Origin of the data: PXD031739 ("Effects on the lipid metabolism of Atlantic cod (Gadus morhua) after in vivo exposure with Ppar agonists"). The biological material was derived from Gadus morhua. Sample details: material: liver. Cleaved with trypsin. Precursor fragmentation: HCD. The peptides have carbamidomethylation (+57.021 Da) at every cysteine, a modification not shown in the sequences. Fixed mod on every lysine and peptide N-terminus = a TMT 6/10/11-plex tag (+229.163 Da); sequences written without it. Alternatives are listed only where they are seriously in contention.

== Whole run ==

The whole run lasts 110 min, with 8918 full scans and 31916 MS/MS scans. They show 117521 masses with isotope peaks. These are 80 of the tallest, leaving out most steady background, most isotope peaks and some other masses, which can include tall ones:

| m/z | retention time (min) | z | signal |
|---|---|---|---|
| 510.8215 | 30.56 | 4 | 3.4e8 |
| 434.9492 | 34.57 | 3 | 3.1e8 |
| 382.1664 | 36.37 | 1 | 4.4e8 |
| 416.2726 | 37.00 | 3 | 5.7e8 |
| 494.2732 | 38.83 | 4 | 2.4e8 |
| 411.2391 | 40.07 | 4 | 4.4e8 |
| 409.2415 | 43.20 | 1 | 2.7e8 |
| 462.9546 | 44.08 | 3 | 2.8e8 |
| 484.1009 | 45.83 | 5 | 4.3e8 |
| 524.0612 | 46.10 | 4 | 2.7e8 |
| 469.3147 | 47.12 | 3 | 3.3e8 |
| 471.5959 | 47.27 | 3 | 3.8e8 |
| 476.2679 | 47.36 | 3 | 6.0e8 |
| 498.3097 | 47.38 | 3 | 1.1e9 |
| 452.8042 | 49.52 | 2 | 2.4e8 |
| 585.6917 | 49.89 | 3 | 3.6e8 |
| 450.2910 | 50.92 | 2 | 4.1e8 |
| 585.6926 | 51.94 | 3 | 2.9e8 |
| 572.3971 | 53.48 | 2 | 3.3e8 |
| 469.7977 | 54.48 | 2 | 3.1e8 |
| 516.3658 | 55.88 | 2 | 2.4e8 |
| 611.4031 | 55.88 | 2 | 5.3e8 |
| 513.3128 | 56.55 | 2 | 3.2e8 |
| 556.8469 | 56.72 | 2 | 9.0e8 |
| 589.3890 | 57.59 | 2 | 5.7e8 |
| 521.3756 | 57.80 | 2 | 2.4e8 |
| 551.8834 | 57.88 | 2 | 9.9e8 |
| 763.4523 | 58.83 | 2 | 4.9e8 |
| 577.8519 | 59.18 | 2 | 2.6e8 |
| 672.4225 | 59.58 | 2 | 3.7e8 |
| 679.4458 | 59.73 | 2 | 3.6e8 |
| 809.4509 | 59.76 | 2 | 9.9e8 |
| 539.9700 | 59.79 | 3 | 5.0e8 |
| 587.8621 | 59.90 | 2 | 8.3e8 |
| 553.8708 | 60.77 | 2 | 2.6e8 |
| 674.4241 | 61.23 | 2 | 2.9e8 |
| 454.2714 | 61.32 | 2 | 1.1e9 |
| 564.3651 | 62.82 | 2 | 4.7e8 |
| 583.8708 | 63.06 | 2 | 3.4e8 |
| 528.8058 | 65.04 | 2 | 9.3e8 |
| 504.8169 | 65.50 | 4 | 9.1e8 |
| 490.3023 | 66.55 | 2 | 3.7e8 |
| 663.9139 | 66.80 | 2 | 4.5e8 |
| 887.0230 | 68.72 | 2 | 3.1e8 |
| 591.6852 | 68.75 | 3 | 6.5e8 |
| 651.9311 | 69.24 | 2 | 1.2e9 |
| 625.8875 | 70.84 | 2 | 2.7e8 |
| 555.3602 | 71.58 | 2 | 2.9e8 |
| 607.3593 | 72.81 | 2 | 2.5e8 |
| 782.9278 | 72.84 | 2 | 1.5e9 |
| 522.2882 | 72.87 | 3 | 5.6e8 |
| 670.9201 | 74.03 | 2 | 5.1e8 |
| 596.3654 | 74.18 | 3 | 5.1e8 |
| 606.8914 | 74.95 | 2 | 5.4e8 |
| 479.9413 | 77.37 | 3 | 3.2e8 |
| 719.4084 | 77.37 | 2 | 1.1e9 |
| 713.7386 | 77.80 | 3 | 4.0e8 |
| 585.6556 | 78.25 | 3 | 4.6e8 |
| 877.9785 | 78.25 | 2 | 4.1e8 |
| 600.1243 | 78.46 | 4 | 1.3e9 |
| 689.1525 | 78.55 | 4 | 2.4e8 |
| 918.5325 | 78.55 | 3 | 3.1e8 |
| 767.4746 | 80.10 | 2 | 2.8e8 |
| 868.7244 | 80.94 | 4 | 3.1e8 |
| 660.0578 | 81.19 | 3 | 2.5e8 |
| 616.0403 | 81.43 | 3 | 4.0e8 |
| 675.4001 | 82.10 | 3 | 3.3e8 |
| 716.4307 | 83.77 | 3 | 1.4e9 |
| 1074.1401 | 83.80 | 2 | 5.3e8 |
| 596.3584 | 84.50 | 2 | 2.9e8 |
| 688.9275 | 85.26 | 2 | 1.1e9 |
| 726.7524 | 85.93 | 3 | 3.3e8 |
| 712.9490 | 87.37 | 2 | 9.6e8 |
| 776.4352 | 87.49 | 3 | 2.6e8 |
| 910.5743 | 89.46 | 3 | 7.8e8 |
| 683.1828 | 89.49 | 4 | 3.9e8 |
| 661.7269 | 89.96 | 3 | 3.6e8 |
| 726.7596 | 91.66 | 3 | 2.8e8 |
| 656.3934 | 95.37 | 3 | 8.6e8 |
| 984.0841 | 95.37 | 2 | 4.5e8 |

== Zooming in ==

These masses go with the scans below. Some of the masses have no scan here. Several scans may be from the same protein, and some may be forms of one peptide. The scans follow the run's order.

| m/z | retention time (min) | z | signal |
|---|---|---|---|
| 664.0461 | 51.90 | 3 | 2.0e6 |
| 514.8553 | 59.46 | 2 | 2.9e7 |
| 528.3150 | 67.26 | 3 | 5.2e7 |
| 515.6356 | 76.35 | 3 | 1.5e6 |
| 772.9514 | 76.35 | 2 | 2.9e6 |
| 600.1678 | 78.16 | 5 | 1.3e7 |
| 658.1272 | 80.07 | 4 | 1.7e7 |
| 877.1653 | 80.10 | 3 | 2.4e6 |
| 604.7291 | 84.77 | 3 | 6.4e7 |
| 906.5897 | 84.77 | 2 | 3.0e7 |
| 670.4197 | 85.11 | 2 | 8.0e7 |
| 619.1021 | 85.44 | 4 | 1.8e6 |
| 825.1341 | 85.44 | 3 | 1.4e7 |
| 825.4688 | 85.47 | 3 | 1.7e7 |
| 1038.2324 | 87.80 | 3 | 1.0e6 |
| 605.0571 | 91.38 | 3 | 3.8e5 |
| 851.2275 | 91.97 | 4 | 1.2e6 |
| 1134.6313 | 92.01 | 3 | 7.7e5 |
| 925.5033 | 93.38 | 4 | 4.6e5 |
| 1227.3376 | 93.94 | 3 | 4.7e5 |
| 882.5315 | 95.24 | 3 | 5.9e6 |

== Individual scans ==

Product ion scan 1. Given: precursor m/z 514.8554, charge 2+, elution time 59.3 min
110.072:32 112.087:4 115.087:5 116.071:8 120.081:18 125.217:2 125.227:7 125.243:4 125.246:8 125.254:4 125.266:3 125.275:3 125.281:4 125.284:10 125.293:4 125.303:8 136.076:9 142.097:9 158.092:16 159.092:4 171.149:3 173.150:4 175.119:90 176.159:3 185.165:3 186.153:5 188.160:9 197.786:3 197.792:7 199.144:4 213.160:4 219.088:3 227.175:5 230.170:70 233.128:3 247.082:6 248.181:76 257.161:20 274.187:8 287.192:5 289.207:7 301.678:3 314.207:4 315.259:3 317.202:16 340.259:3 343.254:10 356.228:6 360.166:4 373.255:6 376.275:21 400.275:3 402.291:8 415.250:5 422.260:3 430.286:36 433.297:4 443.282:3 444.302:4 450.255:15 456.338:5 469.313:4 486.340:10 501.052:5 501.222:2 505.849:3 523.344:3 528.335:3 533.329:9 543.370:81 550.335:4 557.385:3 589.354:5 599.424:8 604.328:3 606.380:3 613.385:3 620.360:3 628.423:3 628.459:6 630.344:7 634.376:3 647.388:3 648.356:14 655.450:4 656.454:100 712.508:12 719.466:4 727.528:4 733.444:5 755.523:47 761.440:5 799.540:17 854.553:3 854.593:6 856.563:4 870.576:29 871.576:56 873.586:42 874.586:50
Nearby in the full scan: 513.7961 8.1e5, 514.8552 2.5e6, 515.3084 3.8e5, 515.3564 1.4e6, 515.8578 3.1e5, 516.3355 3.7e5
Rank 1: SLILVVR (prob. 0.99)
Source protein: Clathrin heavy chain (A0A8C5FF90)
Peak assignments:
b4: 656.454
y1: 175.119
b3: 543.370
whole tag: 230.170
b5: 755.523
b2: 430.286
y2-NH3: 257.161
b1: 317.202
y1-NH3: 158.092
y6: 712.508
y4: 486.340
a2: 402.291
y5: 599.424
y2: 274.187
a1: 289.207
y3-NH3: 356.228
y3: 373.255
a4: 628.459
b6: 854.593
immonium R-NH3: 112.087
a5: 727.528
y4-NH3: 469.313
prec-H2O²⁺: 505.849
internal-LIL: 340.259

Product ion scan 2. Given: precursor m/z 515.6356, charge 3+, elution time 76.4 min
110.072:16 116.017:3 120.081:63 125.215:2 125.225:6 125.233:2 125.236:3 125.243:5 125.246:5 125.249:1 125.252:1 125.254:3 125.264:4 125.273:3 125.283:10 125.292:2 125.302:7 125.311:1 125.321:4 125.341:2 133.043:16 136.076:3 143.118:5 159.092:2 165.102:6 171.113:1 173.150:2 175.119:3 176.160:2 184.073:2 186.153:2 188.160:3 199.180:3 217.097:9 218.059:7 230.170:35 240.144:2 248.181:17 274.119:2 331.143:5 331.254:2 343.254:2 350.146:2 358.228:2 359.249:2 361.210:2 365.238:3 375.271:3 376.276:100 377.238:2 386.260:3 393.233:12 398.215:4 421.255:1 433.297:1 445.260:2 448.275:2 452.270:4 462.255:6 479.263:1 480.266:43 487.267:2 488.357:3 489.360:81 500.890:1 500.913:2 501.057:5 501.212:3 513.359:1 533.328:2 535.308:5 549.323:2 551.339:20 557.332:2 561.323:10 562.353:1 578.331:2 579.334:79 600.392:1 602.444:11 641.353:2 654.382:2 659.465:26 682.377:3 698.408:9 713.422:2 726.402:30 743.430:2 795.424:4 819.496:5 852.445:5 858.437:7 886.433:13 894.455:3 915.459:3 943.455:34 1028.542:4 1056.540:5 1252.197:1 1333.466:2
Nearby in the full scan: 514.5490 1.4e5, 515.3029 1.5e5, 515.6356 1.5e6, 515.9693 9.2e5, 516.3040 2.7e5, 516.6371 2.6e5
Rank 1: YSVFCGLIK (prob. 0.99)
Source protein: Eukaryotic translation initiation factor 3 subunit M (EIF3M, A0A8C5CBM6)
Peak assignments:
y1: 376.276
y2: 489.360
b3: 579.334
immonium F: 120.081
b2: 480.266
whole tag: 230.170
b6: 943.455
b4: 726.402
y4: 659.465
a3: 551.339
immonium C(cam): 133.043
b5: 886.433
b1: 393.233
y3: 602.444
b3-H2O: 561.323
a4: 698.408
a5: 858.437
internal-CG: 218.059
b2-H2O: 462.255
internal-GL-CO: 143.118
internal-CGL: 331.143
y5: 819.496
b7: 1056.540
a2: 452.270
a7: 1028.542
a1: 365.238
a6: 915.459
immonium Y: 136.076
y1-NH3: 359.249
internal-GL: 171.113

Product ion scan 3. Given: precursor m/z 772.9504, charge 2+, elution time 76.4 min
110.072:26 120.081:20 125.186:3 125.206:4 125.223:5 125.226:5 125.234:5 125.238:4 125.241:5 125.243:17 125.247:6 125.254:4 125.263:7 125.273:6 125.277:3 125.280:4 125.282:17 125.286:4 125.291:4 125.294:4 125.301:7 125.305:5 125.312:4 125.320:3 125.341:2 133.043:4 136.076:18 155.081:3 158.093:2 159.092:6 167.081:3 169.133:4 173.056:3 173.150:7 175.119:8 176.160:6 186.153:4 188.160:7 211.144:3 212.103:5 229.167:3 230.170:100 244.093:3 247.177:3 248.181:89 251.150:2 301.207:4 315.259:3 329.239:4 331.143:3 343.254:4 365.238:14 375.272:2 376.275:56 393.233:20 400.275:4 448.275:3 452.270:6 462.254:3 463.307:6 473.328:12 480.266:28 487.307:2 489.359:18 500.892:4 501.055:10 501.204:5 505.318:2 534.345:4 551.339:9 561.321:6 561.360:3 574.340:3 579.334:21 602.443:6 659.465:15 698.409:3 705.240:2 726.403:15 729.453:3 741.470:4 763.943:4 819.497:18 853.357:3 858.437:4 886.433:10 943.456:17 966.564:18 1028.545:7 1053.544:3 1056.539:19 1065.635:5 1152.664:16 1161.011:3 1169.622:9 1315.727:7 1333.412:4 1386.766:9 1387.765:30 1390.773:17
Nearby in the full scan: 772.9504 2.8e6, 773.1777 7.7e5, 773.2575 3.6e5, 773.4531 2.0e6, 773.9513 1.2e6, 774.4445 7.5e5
Same neutral mass as scan 2, in a different charge state and at about the same time. Shared peaks include scan 2's b5, b6, b7, y1, y2, y3, y4 and y5.
Rank 1: YSVFCGLIK (prob. 0.99)
Source protein: Eukaryotic translation initiation factor 3 subunit M (EIF3M, A0A8C5CBM6)
Peak assignments:
whole tag: 230.170
y1: 376.275
b2: 480.266
b3: 579.334
immonium F: 120.081
b1: 393.233
b7: 1056.539
y6: 966.564
y2: 489.359
immonium Y: 136.076
y5: 819.497
b6: 943.456
y8: 1152.664
b4: 726.403
y4: 659.465
a1: 365.238
b5: 886.433
a3: 551.339
b8: 1169.622
a7: 1028.545
y3: 602.443
a2: 452.270
b3-H2O: 561.321
y7: 1065.635
prec-H2O²⁺: 763.943
a5: 858.437
immonium C(cam): 133.043
b2-H2O: 462.254
a4: 698.409
internal-CGL: 331.143

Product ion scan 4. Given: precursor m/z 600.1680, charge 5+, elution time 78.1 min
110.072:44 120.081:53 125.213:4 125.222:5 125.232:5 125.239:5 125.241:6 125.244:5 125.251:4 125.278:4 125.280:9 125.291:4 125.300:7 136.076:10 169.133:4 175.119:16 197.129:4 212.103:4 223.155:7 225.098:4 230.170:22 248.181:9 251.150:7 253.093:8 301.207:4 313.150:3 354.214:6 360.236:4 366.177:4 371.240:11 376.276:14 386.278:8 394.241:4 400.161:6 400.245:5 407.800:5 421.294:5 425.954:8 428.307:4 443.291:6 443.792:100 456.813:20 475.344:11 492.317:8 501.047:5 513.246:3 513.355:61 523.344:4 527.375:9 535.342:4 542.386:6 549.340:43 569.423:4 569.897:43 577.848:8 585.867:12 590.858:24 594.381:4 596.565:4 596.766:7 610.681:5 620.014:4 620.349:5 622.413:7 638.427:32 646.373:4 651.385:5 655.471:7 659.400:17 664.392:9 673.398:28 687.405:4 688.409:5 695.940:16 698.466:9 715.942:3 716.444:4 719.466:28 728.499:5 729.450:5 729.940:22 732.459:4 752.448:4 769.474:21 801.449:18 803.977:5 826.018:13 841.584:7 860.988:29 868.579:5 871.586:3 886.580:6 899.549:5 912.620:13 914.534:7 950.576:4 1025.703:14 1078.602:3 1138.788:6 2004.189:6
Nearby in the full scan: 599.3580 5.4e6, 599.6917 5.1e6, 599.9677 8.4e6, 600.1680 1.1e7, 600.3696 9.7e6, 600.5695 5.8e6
Rank 1: ALKDPNTFLFDHLLALKPVR as its M+1 isotope (prob. 0.99)
Source protein: Eukaryotic translation initiation factor 3 subunit M (EIF3M, A0A8C5CBM6)
Peak assignments:
b4²⁺: 443.792
y7²⁺: 513.355
immonium F: 120.081
immonium H: 110.072
y8²⁺: 569.897
b6²⁺: 549.340
y9²⁺: 638.427
b11²⁺: 860.988
b8²⁺: 673.398
b7-H2O²⁺: 590.858
b9²⁺: 729.940
whole tag: 230.170
y11²⁺: 769.474
y6²⁺: 456.813
y10²⁺: 695.940
y1: 175.119
y7: 1025.703
y6: 912.620
y12²⁺: 826.018
y3: 371.240
b8-H2O²⁺: 664.392
b3²⁺: 386.278
y9³⁺: 425.954
internal-DH: 253.093
b5²⁺: 492.317
prec-NH3⁵⁺ iso1: 596.766
internal-HL: 251.150
internal-HL-CO: 223.155
y5: 841.584
internal-LALK: 655.471
internal-ALK: 542.386
internal-FDH: 400.161
y8: 1138.788
b4: 886.580
y3-NH3: 354.214
y13²⁺: 899.549
b12³⁺ iso1: 620.349
y5²⁺: 421.294
y4: 728.499
b12³⁺: 620.014
internal-PN: 212.103
b1: 301.207
internal-DHL: 366.177
internal-DH-CO: 225.098
internal-PV-CO: 169.133
prec-NH3⁵⁺: 596.565
internal-PV: 197.129
internal-PNT: 313.150
internal-LFDH: 513.246

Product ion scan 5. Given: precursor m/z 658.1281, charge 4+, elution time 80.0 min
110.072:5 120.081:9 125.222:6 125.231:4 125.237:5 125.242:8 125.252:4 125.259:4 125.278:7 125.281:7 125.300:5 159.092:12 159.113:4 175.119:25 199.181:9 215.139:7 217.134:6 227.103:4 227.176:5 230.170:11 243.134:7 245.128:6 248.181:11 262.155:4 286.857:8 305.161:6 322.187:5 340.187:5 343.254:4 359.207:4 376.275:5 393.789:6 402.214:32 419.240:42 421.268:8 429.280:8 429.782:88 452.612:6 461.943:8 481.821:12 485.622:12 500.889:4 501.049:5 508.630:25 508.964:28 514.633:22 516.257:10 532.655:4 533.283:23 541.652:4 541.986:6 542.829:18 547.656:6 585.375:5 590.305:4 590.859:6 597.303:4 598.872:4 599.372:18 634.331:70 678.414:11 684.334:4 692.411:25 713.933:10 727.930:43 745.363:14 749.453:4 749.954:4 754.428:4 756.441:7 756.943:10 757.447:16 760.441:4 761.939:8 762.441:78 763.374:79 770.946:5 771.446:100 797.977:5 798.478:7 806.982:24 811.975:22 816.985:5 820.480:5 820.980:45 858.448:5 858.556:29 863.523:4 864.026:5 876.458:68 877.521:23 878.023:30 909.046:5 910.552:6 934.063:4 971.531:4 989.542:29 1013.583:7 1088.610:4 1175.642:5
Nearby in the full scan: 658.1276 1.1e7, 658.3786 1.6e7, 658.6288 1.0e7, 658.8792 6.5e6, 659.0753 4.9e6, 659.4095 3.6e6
Rank 1: RKDPELWASVLLETNPFR (prob. 0.99)
Source protein: Clathrin heavy chain (A0A8C5FF90)
Peak assignments:
b9²⁺: 771.446
b3²⁺: 429.782
y6: 763.374
b9-H2O²⁺: 762.441
y5: 634.331
y7: 876.458
b10²⁺: 820.980
b8²⁺: 727.930
y3: 419.240
y3-NH3: 402.214
b11²⁺ iso1: 878.023
y8: 989.542
b3: 858.556
b7²⁺: 692.411
y1: 175.119
y4: 533.283
b11²⁺: 877.521
b10-H2O²⁺: 811.975
b9³⁺: 514.633
b6²⁺: 599.372
b5²⁺: 542.829
y6-H2O: 745.363
b8³⁺: 485.622
immonium W: 159.092
whole tag: 230.170
y4-NH3: 516.257
immonium F: 120.081
internal-LL-CO: 199.181
b3³⁺: 286.857
b7³⁺: 461.943
b3-NH3²⁺: 421.268
internal-EL-CO: 215.139
internal-EL: 243.134
internal-PF: 245.128
y2-NH3: 305.161
b10³⁺: 547.656
internal-PF-CO: 217.134
b6-NH3²⁺: 590.859
internal-LL: 227.176
y2: 322.187
internal-PEL: 340.187
y7-H2O: 858.448
y10: 1175.642
internal-PELWA: 597.303
internal-PELWAS: 684.334
internal-PE: 227.103
b12²⁺: 934.063
y9: 1088.610
y8-H2O: 971.531

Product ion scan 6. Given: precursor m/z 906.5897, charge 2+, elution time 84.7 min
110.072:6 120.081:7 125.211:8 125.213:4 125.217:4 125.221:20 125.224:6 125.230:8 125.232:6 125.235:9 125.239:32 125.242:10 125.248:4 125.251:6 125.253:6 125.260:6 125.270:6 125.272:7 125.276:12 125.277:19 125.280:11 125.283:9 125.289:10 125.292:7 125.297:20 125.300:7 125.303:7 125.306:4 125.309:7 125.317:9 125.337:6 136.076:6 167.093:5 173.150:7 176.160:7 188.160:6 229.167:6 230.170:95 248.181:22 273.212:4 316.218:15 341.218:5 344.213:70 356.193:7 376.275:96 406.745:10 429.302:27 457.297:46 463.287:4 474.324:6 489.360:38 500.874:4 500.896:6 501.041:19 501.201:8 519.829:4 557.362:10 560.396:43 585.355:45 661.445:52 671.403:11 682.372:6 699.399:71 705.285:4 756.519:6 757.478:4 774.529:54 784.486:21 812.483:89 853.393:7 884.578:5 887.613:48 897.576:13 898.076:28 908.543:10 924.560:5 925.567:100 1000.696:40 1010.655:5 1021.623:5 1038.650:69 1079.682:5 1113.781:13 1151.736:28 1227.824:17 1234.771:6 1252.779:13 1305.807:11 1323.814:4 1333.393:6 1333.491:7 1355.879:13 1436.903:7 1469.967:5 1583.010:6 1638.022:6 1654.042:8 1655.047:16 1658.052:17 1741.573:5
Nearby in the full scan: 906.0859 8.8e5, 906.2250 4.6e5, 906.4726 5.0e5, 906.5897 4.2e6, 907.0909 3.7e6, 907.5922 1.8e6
Rank 1: NLQNLLILTAIK (prob. 0.99)
Source protein: Clathrin heavy chain (A0A8C5FF90)
Peak assignments:
b6: 925.567
y1: 376.275
whole tag: 230.170
b5: 812.483
b4: 699.399
b1: 344.213
b7: 1038.650
y5: 774.529
y4: 661.445
y6: 887.613
b2: 457.297
b3: 585.355
y3: 560.396
y7: 1000.696
y2: 489.360
prec-NH3²⁺: 898.076
b8: 1151.736
a2: 429.302
a5: 784.486
y9: 1227.824
a1: 316.218
prec-H2O²⁺: 897.576
b9: 1252.779
y8: 1113.781
y10: 1355.879
b10-H2O: 1305.807
a4: 671.403
b6-NH3: 908.543
a3: 557.362
b11: 1436.903
internal-LQN: 356.193
y5-H2O: 756.519
b4-NH3: 682.372
b9-H2O: 1234.771
a7: 1010.655
internal-NLL: 341.218
b7-NH3: 1021.623
b10: 1323.814

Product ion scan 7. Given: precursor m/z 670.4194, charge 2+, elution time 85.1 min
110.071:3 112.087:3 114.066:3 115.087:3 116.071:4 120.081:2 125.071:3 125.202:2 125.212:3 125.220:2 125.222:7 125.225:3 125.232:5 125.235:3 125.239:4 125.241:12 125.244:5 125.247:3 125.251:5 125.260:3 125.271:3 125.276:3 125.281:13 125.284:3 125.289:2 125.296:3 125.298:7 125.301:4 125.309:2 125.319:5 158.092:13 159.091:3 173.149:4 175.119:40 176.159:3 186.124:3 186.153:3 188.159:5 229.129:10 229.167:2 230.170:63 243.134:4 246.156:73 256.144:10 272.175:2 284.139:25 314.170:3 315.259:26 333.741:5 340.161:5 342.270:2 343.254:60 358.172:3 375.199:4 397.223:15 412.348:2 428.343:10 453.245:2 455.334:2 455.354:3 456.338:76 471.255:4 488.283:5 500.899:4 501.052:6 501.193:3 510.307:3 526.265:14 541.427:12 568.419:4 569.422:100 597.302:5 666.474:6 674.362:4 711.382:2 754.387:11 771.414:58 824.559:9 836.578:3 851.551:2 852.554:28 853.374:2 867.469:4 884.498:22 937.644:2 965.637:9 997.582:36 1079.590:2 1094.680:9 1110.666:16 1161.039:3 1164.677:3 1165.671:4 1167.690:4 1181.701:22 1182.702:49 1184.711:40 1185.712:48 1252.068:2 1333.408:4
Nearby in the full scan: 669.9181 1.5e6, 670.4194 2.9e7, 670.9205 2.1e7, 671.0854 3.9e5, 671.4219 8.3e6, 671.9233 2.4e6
Rank 1: LLLPWLEAR (prob. 0.99)
Source protein: Clathrin heavy chain (A0A8C5FF90)
Peak assignments:
b3: 569.422
b2: 456.338
y2: 246.156
whole tag: 230.170
b1: 343.254
y6: 771.414
y1: 175.119
y8: 997.582
b5: 852.554
a1: 315.259
internal-PW: 284.139
y7: 884.498
internal-LPW: 397.223
internal-PWLE: 526.265
y1-NH3: 158.092
a3: 541.427
y6-NH3: 754.387
a2: 428.343
y2-NH3: 229.129
internal-PW-CO: 256.144
b7: 1094.680
a5: 824.559
b6: 965.637
b4: 666.474
internal-PWLEA: 597.302
y4: 488.283
internal-LE: 243.134
y3: 375.199
y5: 674.362
y7-NH3: 867.469
y4-NH3: 471.255
immonium W: 159.091
y3-NH3: 358.172
immonium R-NH3: 112.087
internal-LLPW: 510.307
internal-LEA: 314.170
a6: 937.644

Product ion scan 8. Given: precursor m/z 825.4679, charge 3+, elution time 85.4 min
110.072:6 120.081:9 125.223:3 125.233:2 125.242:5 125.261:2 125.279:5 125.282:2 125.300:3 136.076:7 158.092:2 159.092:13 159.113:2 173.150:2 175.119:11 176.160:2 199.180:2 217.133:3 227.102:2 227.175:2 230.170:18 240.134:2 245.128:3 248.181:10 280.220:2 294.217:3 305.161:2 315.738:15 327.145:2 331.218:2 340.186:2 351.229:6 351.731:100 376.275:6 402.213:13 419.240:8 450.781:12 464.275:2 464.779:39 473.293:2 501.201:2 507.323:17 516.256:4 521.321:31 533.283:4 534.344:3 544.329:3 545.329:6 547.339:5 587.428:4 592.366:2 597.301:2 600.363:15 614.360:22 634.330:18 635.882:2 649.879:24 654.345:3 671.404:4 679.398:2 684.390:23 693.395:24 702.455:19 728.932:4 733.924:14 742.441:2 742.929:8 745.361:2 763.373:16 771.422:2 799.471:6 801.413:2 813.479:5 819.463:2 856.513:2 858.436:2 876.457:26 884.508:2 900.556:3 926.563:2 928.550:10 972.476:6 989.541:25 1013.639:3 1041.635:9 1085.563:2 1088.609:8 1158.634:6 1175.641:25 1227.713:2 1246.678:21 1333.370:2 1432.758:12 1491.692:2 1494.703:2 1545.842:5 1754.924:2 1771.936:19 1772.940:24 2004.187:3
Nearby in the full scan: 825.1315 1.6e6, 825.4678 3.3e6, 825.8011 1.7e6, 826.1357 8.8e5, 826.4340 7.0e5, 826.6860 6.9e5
Rank 1: KDPELWASVLLETNPFR as its M+1 isotope (prob. 0.99)
Source protein: Clathrin heavy chain (A0A8C5FF90)
Peak assignments:
b2²⁺: 351.731
b4²⁺: 464.779
b5²⁺: 521.321
y7: 876.457
y8: 989.541
y10: 1175.641
b7²⁺: 649.879
y15 iso1: 1772.940
b8²⁺: 693.395
b8-H2O²⁺: 684.390
b6²⁺: 614.360
y11: 1246.678
b2: 702.455
y15: 1771.936
whole tag: 230.170
y5: 634.330
y6: 763.373
b9-H2O²⁺: 733.924
immonium W: 159.092
y3-NH3: 402.213
y12: 1432.758
y1: 175.119
b4: 928.550
immonium F: 120.081
b5: 1041.635
b9²⁺: 742.929
y9: 1088.609
y3: 419.240
b10²⁺: 799.471
y13: 1545.842
b1: 587.428
y4-NH3: 516.256
y4: 533.283
b1²⁺: 294.217
a5: 1013.639
internal-PF-CO: 217.133
internal-PF: 245.128
a4: 900.556
y2-NH3: 305.161
b6: 1227.713
internal-LL-CO: 199.180
internal-PELWA: 597.301
prec-NH3³⁺: 819.463
internal-PEL: 340.186
y6-H2O: 745.361
y15-NH3: 1754.924
internal-PE: 227.102
y1-NH3: 158.092
internal-LL: 227.175

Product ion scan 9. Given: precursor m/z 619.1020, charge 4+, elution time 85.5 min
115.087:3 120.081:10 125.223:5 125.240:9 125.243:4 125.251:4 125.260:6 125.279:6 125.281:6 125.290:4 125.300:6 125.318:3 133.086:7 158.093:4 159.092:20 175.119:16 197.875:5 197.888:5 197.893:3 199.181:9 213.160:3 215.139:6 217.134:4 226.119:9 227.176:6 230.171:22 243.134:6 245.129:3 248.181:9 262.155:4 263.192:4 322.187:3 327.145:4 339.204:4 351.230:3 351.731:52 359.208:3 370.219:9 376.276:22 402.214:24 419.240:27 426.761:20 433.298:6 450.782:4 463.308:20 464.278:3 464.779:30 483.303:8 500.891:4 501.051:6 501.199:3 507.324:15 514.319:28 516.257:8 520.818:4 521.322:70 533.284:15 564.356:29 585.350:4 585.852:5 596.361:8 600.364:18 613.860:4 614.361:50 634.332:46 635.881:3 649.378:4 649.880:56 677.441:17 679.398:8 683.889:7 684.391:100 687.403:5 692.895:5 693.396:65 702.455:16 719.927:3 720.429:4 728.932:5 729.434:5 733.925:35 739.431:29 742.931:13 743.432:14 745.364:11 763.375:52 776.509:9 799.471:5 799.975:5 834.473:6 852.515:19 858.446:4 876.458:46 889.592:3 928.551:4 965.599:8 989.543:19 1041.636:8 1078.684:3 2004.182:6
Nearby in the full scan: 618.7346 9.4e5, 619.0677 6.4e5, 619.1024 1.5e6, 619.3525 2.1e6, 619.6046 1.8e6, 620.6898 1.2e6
Compared with scan 5, the neutral mass is about 156.10 Da lighter. Shared peaks include scan 5's y1, y2, y3, y4, y5, y6, y7 and y8. Shifted by that mass, divided by the ion's charge: that scan's b3 to 702.455 (b2 here), b3²⁺ to 351.731 (b2²⁺ here), b5²⁺ to 464.779 (b4²⁺ here), b6²⁺ to 521.322 (b5²⁺ here), b7²⁺ to 614.361 (b6²⁺ here).
Rank 1: KDPELWASVLLETNPFR (prob. 0.99)
Source protein: Clathrin heavy chain (A0A8C5FF90)
Peak assignments:
b8-H2O²⁺: 684.391
b5²⁺: 521.322
b8²⁺: 693.396
b7²⁺: 649.880
y6: 763.375
b2²⁺: 351.731
b6²⁺: 614.361
y7: 876.458
y5: 634.332
b9-H2O²⁺: 733.925
b4²⁺: 464.779
y3: 419.240
y3-NH3: 402.214
whole tag: 230.171
immonium W: 159.092
y8: 989.543
b2: 702.455
y1: 175.119
y4: 533.284
b9²⁺ iso1: 743.432
b9²⁺: 742.931
y6-H2O: 745.364
immonium F: 120.081
internal-LL-CO: 199.181
b5: 1041.636
y4-NH3: 516.257
internal-EL: 243.134
internal-LL: 227.176
internal-EL-CO: 215.139
b10²⁺ iso1: 799.975
b10²⁺: 799.471
y1-NH3: 158.093
internal-PF-CO: 217.134
b4: 928.551
y7-H2O: 858.446
y2: 322.187
internal-PF: 245.129
internal-VL: 213.160
Another precursor seems to contribute: QGVPQLLLVLTSK/3 at m/z 618.73, with y1 376.276, y2 463.308, b3 514.319, y3 564.356, y4 677.441, b5 739.431, y5 776.509, b6 852.515, y6 889.592, b7 965.599, b8 1078.684

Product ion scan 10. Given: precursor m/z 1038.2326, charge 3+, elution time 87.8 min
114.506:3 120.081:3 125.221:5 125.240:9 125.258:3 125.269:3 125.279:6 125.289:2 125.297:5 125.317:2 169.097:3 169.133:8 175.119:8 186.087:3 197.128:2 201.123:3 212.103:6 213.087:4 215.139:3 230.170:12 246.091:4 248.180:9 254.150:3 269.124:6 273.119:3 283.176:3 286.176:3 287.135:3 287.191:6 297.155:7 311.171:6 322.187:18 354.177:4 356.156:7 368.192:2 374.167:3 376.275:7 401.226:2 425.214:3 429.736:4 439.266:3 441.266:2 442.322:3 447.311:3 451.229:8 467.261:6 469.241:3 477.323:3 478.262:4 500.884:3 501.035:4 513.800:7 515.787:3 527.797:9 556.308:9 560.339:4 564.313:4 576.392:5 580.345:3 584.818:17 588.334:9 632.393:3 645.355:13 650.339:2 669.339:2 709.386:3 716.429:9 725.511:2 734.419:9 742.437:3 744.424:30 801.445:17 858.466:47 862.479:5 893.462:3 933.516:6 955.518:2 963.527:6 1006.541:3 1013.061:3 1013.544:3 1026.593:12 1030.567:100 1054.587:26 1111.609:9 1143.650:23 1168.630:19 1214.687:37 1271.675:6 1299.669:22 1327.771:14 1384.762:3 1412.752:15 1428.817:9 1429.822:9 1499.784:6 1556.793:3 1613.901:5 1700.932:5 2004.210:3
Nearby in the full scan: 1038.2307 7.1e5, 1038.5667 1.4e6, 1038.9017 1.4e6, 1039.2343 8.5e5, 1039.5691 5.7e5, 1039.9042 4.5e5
Rank 1: GPGFGVGGPVGGMLSGQTIALPAQGLIEFR (prob. 0.99)
Source protein: Purine rich element binding protein B (A0A8C5CX51)
Peak assignments:
y9: 1030.567
b8: 858.466
y11: 1214.687
b6: 744.424
b10: 1054.587
y10: 1143.650
b13: 1299.669
b12: 1168.630
y2: 322.187
b7: 801.445
b14: 1412.752
y12: 1327.771
b5: 645.355
a10: 1026.593
whole tag: 230.170
y13 iso1: 1429.822
b11: 1111.609
y13: 1428.817
a6: 716.429
b4: 588.334
y6: 734.419
y1: 175.119
internal-PV-CO: 169.133
y3: 451.229
internal-PAQ: 297.155
internal-GGP: 212.103
y8²⁺: 467.261
a13: 1271.675
internal-VGGP: 311.171
b15: 1499.784
internal-GQT-H2O: 269.124
b1: 287.191
y8: 933.516
y7: 862.479
y16: 1700.932
y15: 1613.901
a4: 560.339
y4: 564.313
internal-PAQG: 354.177
internal-GGM: 246.091
y9-NH3: 1013.544
internal-SGQT: 374.167
internal-SGQ: 273.119
internal-LS: 201.123
internal-GQT: 287.135
y9²⁺: 515.787
internal-PA: 169.097
a14: 1384.762
internal-TI: 215.139
internal-GQ: 186.087
internal-GPV: 254.150
internal-PAQGLI: 580.345
immonium F: 120.081
internal-TIA: 286.176
b9: 955.518
b3: 441.266
internal-PV: 197.128

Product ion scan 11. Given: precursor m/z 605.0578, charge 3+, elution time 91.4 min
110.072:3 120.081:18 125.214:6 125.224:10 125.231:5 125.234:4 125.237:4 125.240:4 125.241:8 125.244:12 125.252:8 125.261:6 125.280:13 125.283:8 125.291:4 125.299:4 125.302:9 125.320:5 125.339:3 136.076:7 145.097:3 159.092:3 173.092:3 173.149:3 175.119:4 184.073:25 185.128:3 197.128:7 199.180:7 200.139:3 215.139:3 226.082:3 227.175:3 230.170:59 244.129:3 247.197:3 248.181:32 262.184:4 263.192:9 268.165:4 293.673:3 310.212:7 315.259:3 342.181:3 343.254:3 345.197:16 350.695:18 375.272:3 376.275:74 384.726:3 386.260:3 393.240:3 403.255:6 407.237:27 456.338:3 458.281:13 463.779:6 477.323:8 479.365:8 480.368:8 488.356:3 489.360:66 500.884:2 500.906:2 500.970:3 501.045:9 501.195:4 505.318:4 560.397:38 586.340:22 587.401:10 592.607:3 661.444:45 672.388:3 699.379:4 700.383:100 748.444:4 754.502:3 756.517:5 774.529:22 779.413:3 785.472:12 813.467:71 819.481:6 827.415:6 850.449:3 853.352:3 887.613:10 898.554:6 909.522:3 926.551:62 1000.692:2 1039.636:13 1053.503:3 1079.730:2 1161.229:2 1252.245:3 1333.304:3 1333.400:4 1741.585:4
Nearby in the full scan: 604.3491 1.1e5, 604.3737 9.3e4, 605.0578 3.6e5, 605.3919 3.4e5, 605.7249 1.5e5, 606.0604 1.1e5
Against scan 6, this peptide measures about 0.99 Da heavier. The peaks in common include scan 6's y1, y2, y3, y4, y5, y6 and y7. Shifted by that mass: scan 6's b1 to 345.197, b2 to 458.281, b3 to 586.340, b4 to 700.383, b5 to 813.467.
Rank 1: N(+0.98)LQNLLILTAIK (prob. 0.99)
Source protein: Clathrin heavy chain (A0A8C5FF90)
Peak assignments:
b4: 700.383
y1: 376.275
b5: 813.467
y2: 489.360
b6: 926.551
whole tag: 230.170
y4: 661.444
y3: 560.397
b3: 586.340
y5: 774.529
b1: 345.197
b2: 458.281
b7: 1039.636
a5: 785.472
y6: 887.613
internal-LT-H2O: 197.128
internal-LL-CO: 199.180
a6: 898.554
y5-H2O: 756.517
internal-LL: 227.175
a4: 672.388
internal-AI: 185.128
internal-TA-CO: 145.097
b6-NH3: 909.522
internal-LT: 215.139
internal-TA: 173.092
y7: 1000.692

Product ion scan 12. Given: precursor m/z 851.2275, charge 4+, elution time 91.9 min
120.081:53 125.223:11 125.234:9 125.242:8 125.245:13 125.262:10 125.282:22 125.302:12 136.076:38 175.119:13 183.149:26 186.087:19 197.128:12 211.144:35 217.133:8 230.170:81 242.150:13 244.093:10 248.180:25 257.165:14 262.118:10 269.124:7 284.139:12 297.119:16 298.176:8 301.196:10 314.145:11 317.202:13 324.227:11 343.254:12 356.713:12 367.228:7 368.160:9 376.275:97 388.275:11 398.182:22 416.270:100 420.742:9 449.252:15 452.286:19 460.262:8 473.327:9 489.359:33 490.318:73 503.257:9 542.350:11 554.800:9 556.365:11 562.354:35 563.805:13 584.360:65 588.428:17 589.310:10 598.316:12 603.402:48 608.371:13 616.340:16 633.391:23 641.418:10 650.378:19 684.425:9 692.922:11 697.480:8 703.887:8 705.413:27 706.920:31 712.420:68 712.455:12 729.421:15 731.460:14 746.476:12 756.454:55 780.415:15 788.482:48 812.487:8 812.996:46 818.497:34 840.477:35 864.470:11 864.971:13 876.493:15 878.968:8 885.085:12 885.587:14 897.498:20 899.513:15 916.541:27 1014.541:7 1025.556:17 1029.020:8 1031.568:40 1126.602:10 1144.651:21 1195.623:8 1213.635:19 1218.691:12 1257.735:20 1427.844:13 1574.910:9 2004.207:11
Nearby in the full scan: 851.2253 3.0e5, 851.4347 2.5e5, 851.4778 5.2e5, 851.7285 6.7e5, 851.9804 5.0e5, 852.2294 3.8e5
Rank 1: SVPAQQGQTSPLLQYFGILLDQGQLNK (prob. 0.99)
Source protein: Clathrin heavy chain (A0A8C5FF90)
Peak assignments:
b2: 416.270
y1: 376.275
whole tag: 230.170
y2: 490.318
b5: 712.420
b4: 584.360
immonium F: 120.081
y3: 603.402
y5: 788.482
y7: 1031.568
immonium Y: 136.076
internal-PL: 211.144
b6: 840.477
y6: 916.541
y11-H2O²⁺: 705.413
internal-PL-CO: 183.149
y8: 1144.651
b7: 897.498
y9: 1257.735
internal-QG: 186.087
b10: 1213.635
internal-PLLQ: 452.286
b8: 1025.556
y6-NH3: 899.513
y4: 731.460
internal-LQ: 242.150
y11: 1427.844
b1: 317.202
internal-VP: 197.128
internal-QQG: 314.145
internal-PLL: 324.227
a4: 556.365
a2: 388.275
b9: 1126.602
internal-DQ: 244.093
internal-YFG: 368.160
a5: 684.425
y12: 1574.910
a6: 812.487
b10-H2O: 1195.623
internal-SPL: 298.176
y7-NH3: 1014.541

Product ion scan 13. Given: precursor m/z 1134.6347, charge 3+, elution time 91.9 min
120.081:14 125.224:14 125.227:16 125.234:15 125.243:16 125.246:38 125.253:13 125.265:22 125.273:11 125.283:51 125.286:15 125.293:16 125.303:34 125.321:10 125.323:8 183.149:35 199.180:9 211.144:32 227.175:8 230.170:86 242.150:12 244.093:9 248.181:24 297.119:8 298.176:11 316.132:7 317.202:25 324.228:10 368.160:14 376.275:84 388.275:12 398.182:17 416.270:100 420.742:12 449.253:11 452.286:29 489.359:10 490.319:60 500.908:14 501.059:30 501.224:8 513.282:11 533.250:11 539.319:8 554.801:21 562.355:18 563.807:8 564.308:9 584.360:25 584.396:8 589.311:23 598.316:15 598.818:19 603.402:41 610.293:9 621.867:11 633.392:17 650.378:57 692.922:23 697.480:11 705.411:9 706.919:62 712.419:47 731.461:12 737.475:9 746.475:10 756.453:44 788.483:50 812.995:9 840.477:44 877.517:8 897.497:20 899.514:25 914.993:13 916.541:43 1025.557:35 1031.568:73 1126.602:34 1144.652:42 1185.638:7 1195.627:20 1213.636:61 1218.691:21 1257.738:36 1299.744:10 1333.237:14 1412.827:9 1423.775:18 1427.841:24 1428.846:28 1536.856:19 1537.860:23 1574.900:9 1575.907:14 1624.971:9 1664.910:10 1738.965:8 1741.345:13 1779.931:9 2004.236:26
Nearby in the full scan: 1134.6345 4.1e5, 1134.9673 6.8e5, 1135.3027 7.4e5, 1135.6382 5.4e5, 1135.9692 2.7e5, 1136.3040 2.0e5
The same neutral mass as scan 12, at another charge and at about the same time. Recurring here: scan 12's y4, y5, y6, y7, y8, y9, y11 and y12.
Rank 1: SVPAQQGQTSPLLQYFGILLDQGQLNK (prob. 0.99)
Source protein: Clathrin heavy chain (A0A8C5FF90)
Peak assignments:
b2: 416.270
whole tag: 230.170
y1: 376.275
y7: 1031.568
b10: 1213.636
y2: 490.319
y5: 788.483
b5: 712.419
b6: 840.477
y6: 916.541
y8: 1144.652
y3: 603.402
y9: 1257.738
b8: 1025.557
internal-PL-CO: 183.149
b9: 1126.602
internal-PL: 211.144
internal-PLLQ: 452.286
y11 iso1: 1428.846
y6-NH3: 899.514
b1: 317.202
b4: 584.360
y11: 1427.841
b13 iso1: 1537.860
b7: 897.497
b10-H2O: 1195.627
b13: 1536.856
b12: 1423.775
immonium F: 120.081
y12 iso1: 1575.907
internal-YFG: 368.160
internal-LQ: 242.150
y4: 731.461
a2: 388.275
internal-SPL: 298.176
b14: 1664.910
internal-PLL: 324.228
internal-DQ: 244.093
internal-LL-CO: 199.180
y12: 1574.900
internal-PAQQGQ: 610.293
internal-LL: 227.175
a10: 1185.638

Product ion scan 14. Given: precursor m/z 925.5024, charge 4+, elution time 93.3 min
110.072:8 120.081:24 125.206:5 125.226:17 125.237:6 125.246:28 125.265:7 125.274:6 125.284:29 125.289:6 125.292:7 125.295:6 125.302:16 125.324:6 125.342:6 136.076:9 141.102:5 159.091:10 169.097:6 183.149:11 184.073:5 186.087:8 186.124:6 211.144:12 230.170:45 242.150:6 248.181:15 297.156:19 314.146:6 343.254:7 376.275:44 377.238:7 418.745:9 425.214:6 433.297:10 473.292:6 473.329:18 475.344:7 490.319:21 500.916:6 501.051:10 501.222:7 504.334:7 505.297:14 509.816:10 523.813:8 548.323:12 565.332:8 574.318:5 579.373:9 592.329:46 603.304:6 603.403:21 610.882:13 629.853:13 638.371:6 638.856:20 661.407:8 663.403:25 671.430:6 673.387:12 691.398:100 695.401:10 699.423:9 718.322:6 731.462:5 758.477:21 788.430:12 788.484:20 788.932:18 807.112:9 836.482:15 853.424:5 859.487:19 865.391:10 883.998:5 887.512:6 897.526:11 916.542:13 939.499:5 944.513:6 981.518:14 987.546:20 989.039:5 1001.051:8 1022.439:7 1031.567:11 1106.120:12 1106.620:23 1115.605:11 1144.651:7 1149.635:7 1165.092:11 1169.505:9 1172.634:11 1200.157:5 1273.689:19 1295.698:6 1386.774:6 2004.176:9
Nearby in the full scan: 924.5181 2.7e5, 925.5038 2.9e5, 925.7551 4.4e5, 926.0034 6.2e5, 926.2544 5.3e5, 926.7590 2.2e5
Rank 1: not identified

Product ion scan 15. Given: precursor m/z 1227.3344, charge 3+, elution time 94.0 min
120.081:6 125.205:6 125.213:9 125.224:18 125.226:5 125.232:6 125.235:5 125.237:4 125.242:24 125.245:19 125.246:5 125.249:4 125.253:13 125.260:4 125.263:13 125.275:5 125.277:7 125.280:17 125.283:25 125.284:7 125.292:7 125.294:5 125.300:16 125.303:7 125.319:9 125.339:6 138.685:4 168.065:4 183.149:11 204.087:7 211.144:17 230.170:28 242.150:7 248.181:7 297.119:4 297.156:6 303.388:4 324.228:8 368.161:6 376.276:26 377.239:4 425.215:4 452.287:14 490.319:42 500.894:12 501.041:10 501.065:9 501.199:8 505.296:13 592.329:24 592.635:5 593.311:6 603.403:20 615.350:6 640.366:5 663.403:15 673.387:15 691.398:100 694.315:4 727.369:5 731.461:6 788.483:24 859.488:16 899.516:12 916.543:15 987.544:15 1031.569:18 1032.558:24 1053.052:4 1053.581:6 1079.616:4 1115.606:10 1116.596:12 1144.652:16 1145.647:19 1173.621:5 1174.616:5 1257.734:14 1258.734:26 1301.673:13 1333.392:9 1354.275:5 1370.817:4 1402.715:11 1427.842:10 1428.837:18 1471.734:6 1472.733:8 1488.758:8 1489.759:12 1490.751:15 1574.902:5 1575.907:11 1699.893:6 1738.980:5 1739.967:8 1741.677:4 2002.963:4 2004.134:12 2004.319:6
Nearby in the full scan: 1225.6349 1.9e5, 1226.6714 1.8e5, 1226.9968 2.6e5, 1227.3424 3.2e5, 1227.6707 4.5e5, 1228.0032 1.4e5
Rank 1: FQSVPAQQ(+0.98)GQTSPLLQYFGILLDQGQLNK as its M+2 isotope (prob. 0.75); else FQSVPAQQGQ(+0.98)TSPLLQYFGILLDQGQLNK as its M+2 isotope (prob. 0.15)
Source protein: Clathrin heavy chain (A0A8C5FF90)
Peak assignments, taking the likeliest candidate:
b4: 691.398
y2: 490.319
whole tag: 230.170
y9 iso1: 1258.734
y1: 376.276
b3: 592.329
y5: 788.483
y3: 603.403
y8 iso1: 1145.647
y11 iso1: 1428.837
y7: 1031.569
internal-PL: 211.144
b6: 859.488
y8: 1144.652
b4-H2O: 673.387
a4: 663.403
b7: 987.544
y6: 916.543
b12 iso1: 1490.751
y9: 1257.734
internal-PLLQ: 452.287
b10: 1301.673
b2: 505.296
b8: 1116.596
y6-NH3: 899.516
b12: 1489.759
y12 iso1: 1575.907
internal-PL-CO: 183.149
b11: 1402.715
y11: 1427.842
internal-PLL: 324.228
b12-NH3: 1472.733
internal-LQ: 242.150
internal-PAQ: 297.156
b14: 1699.893
internal-PLLQY: 615.350
internal-YFG: 368.161
y4: 731.461
b12-H2O: 1471.734
immonium F: 120.081
y12: 1574.902
b9 iso1: 1174.616
b9: 1173.621
b1: 377.239
y10: 1370.817

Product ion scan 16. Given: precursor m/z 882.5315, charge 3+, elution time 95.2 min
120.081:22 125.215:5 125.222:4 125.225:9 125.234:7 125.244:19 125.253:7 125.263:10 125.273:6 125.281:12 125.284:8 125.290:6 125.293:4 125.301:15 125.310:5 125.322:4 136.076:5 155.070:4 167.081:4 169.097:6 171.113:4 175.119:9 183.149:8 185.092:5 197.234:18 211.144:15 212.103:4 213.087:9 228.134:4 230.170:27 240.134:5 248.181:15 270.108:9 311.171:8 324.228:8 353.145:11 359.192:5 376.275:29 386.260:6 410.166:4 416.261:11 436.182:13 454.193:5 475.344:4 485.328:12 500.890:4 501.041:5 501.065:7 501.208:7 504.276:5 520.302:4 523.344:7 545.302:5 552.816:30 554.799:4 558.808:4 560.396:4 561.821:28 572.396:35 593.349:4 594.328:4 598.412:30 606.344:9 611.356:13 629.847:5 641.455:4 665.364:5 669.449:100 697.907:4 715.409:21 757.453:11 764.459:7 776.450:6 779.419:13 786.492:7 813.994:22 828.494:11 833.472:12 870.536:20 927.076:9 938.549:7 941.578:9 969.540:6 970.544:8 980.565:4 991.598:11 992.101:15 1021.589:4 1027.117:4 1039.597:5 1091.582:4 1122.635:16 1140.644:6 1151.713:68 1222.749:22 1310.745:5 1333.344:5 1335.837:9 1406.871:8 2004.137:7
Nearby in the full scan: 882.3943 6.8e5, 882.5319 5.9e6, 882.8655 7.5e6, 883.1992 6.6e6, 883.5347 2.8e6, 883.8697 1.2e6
Rank 1: GVVLAPDGTTVALAPLLLGIEAGLR (prob. 0.99)
Source protein: Peptidoglycan recognition protein 2 (A0A8C5AA85)
Peak assignments:
b5: 669.449
y11: 1151.713
b4: 598.412
whole tag: 230.170
y12: 1222.749
y7: 715.409
b10-H2O: 1122.635
b3: 485.328
y8: 828.494
y4: 416.261
y1: 175.119
internal-PDG: 270.108
y13: 1335.837
y9: 941.578
internal-PLL: 324.228
y14: 1406.871
b8: 938.549
b2: 386.260
b10: 1140.644
internal-GTTV: 359.192
y5: 545.302
b12: 1310.745
b9: 1039.597
y20-NH3²⁺: 980.565
a5: 641.455
b9-H2O: 1021.589

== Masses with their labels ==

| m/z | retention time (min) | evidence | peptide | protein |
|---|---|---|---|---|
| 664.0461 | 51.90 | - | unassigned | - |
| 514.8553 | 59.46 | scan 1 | SLILVVR | Clathrin heavy chain (A0A8C5FF90) |
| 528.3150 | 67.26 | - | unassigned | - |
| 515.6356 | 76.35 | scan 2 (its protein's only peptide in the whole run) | YSVFCGLIK | EIF3M (rests on one peptide) |
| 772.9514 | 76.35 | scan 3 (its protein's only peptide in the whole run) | YSVFCGLIK | EIF3M (rests on one peptide) |
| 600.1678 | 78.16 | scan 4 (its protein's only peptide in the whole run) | ALKDPNTFLFDHLLALKPVR as its M+1 isotope | EIF3M (rests on one peptide) |
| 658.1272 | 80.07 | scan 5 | RKDPELWASVLLETNPFR | Clathrin heavy chain (A0A8C5FF90) |
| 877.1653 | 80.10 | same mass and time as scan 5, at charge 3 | RKDPELWASVLLETNPFR | Clathrin heavy chain (A0A8C5FF90) |
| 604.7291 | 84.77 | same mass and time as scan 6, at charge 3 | NLQNLLILTAIK | Clathrin heavy chain (A0A8C5FF90) |
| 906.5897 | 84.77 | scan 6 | NLQNLLILTAIK | Clathrin heavy chain (A0A8C5FF90) |
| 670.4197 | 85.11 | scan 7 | LLLPWLEAR | Clathrin heavy chain (A0A8C5FF90) |
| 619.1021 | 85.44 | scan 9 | KDPELWASVLLETNPFR | Clathrin heavy chain (A0A8C5FF90) |
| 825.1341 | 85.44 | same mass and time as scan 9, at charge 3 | KDPELWASVLLETNPFR | Clathrin heavy chain (A0A8C5FF90) |
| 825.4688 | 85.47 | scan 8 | KDPELWASVLLETNPFR as its M+1 isotope | Clathrin heavy chain (A0A8C5FF90) |
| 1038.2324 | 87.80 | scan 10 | GPGFGVGGPVGGMLSGQTIALPAQGLIEFR | Purine rich element binding protein B (A0A8C5CX51) |
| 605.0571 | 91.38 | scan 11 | N(+0.98)LQNLLILTAIK | Clathrin heavy chain (A0A8C5FF90) |
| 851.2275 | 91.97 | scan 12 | SVPAQQGQTSPLLQYFGILLDQGQLNK | Clathrin heavy chain (A0A8C5FF90) |
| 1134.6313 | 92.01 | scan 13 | SVPAQQGQTSPLLQYFGILLDQGQLNK | Clathrin heavy chain (A0A8C5FF90) |
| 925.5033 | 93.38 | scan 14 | unassigned | - |
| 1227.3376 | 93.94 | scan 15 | FQSVPAQQ(+0.98)GQTSPLLQYFGILLDQGQLNK as its M+2 isotope (uncertain) | Clathrin heavy chain (A0A8C5FF90) |
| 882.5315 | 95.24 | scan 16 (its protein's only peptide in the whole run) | GVVLAPDGTTVALAPLLLGIEAGLR | Peptidoglycan recognition protein 2 (A0A8C5AA85) (rests on one peptide) |

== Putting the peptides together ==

- Scans 1, 5, 6, 7, 8, 9, 11, 12, 13 and 15: 7 peptides of Clathrin heavy chain (A0A8C5FF90). These scans cover residues 391-419, 821-827, 847-855, 940-957 and 1013-1024 of its 1675 residues.
- Scans 2, 3 and 4: 2 peptides of Eukaryotic translation initiation factor 3 subunit M (EIF3M, A0A8C5CBM6). These scans cover residues 122-130 and 212-231 of its 376 residues.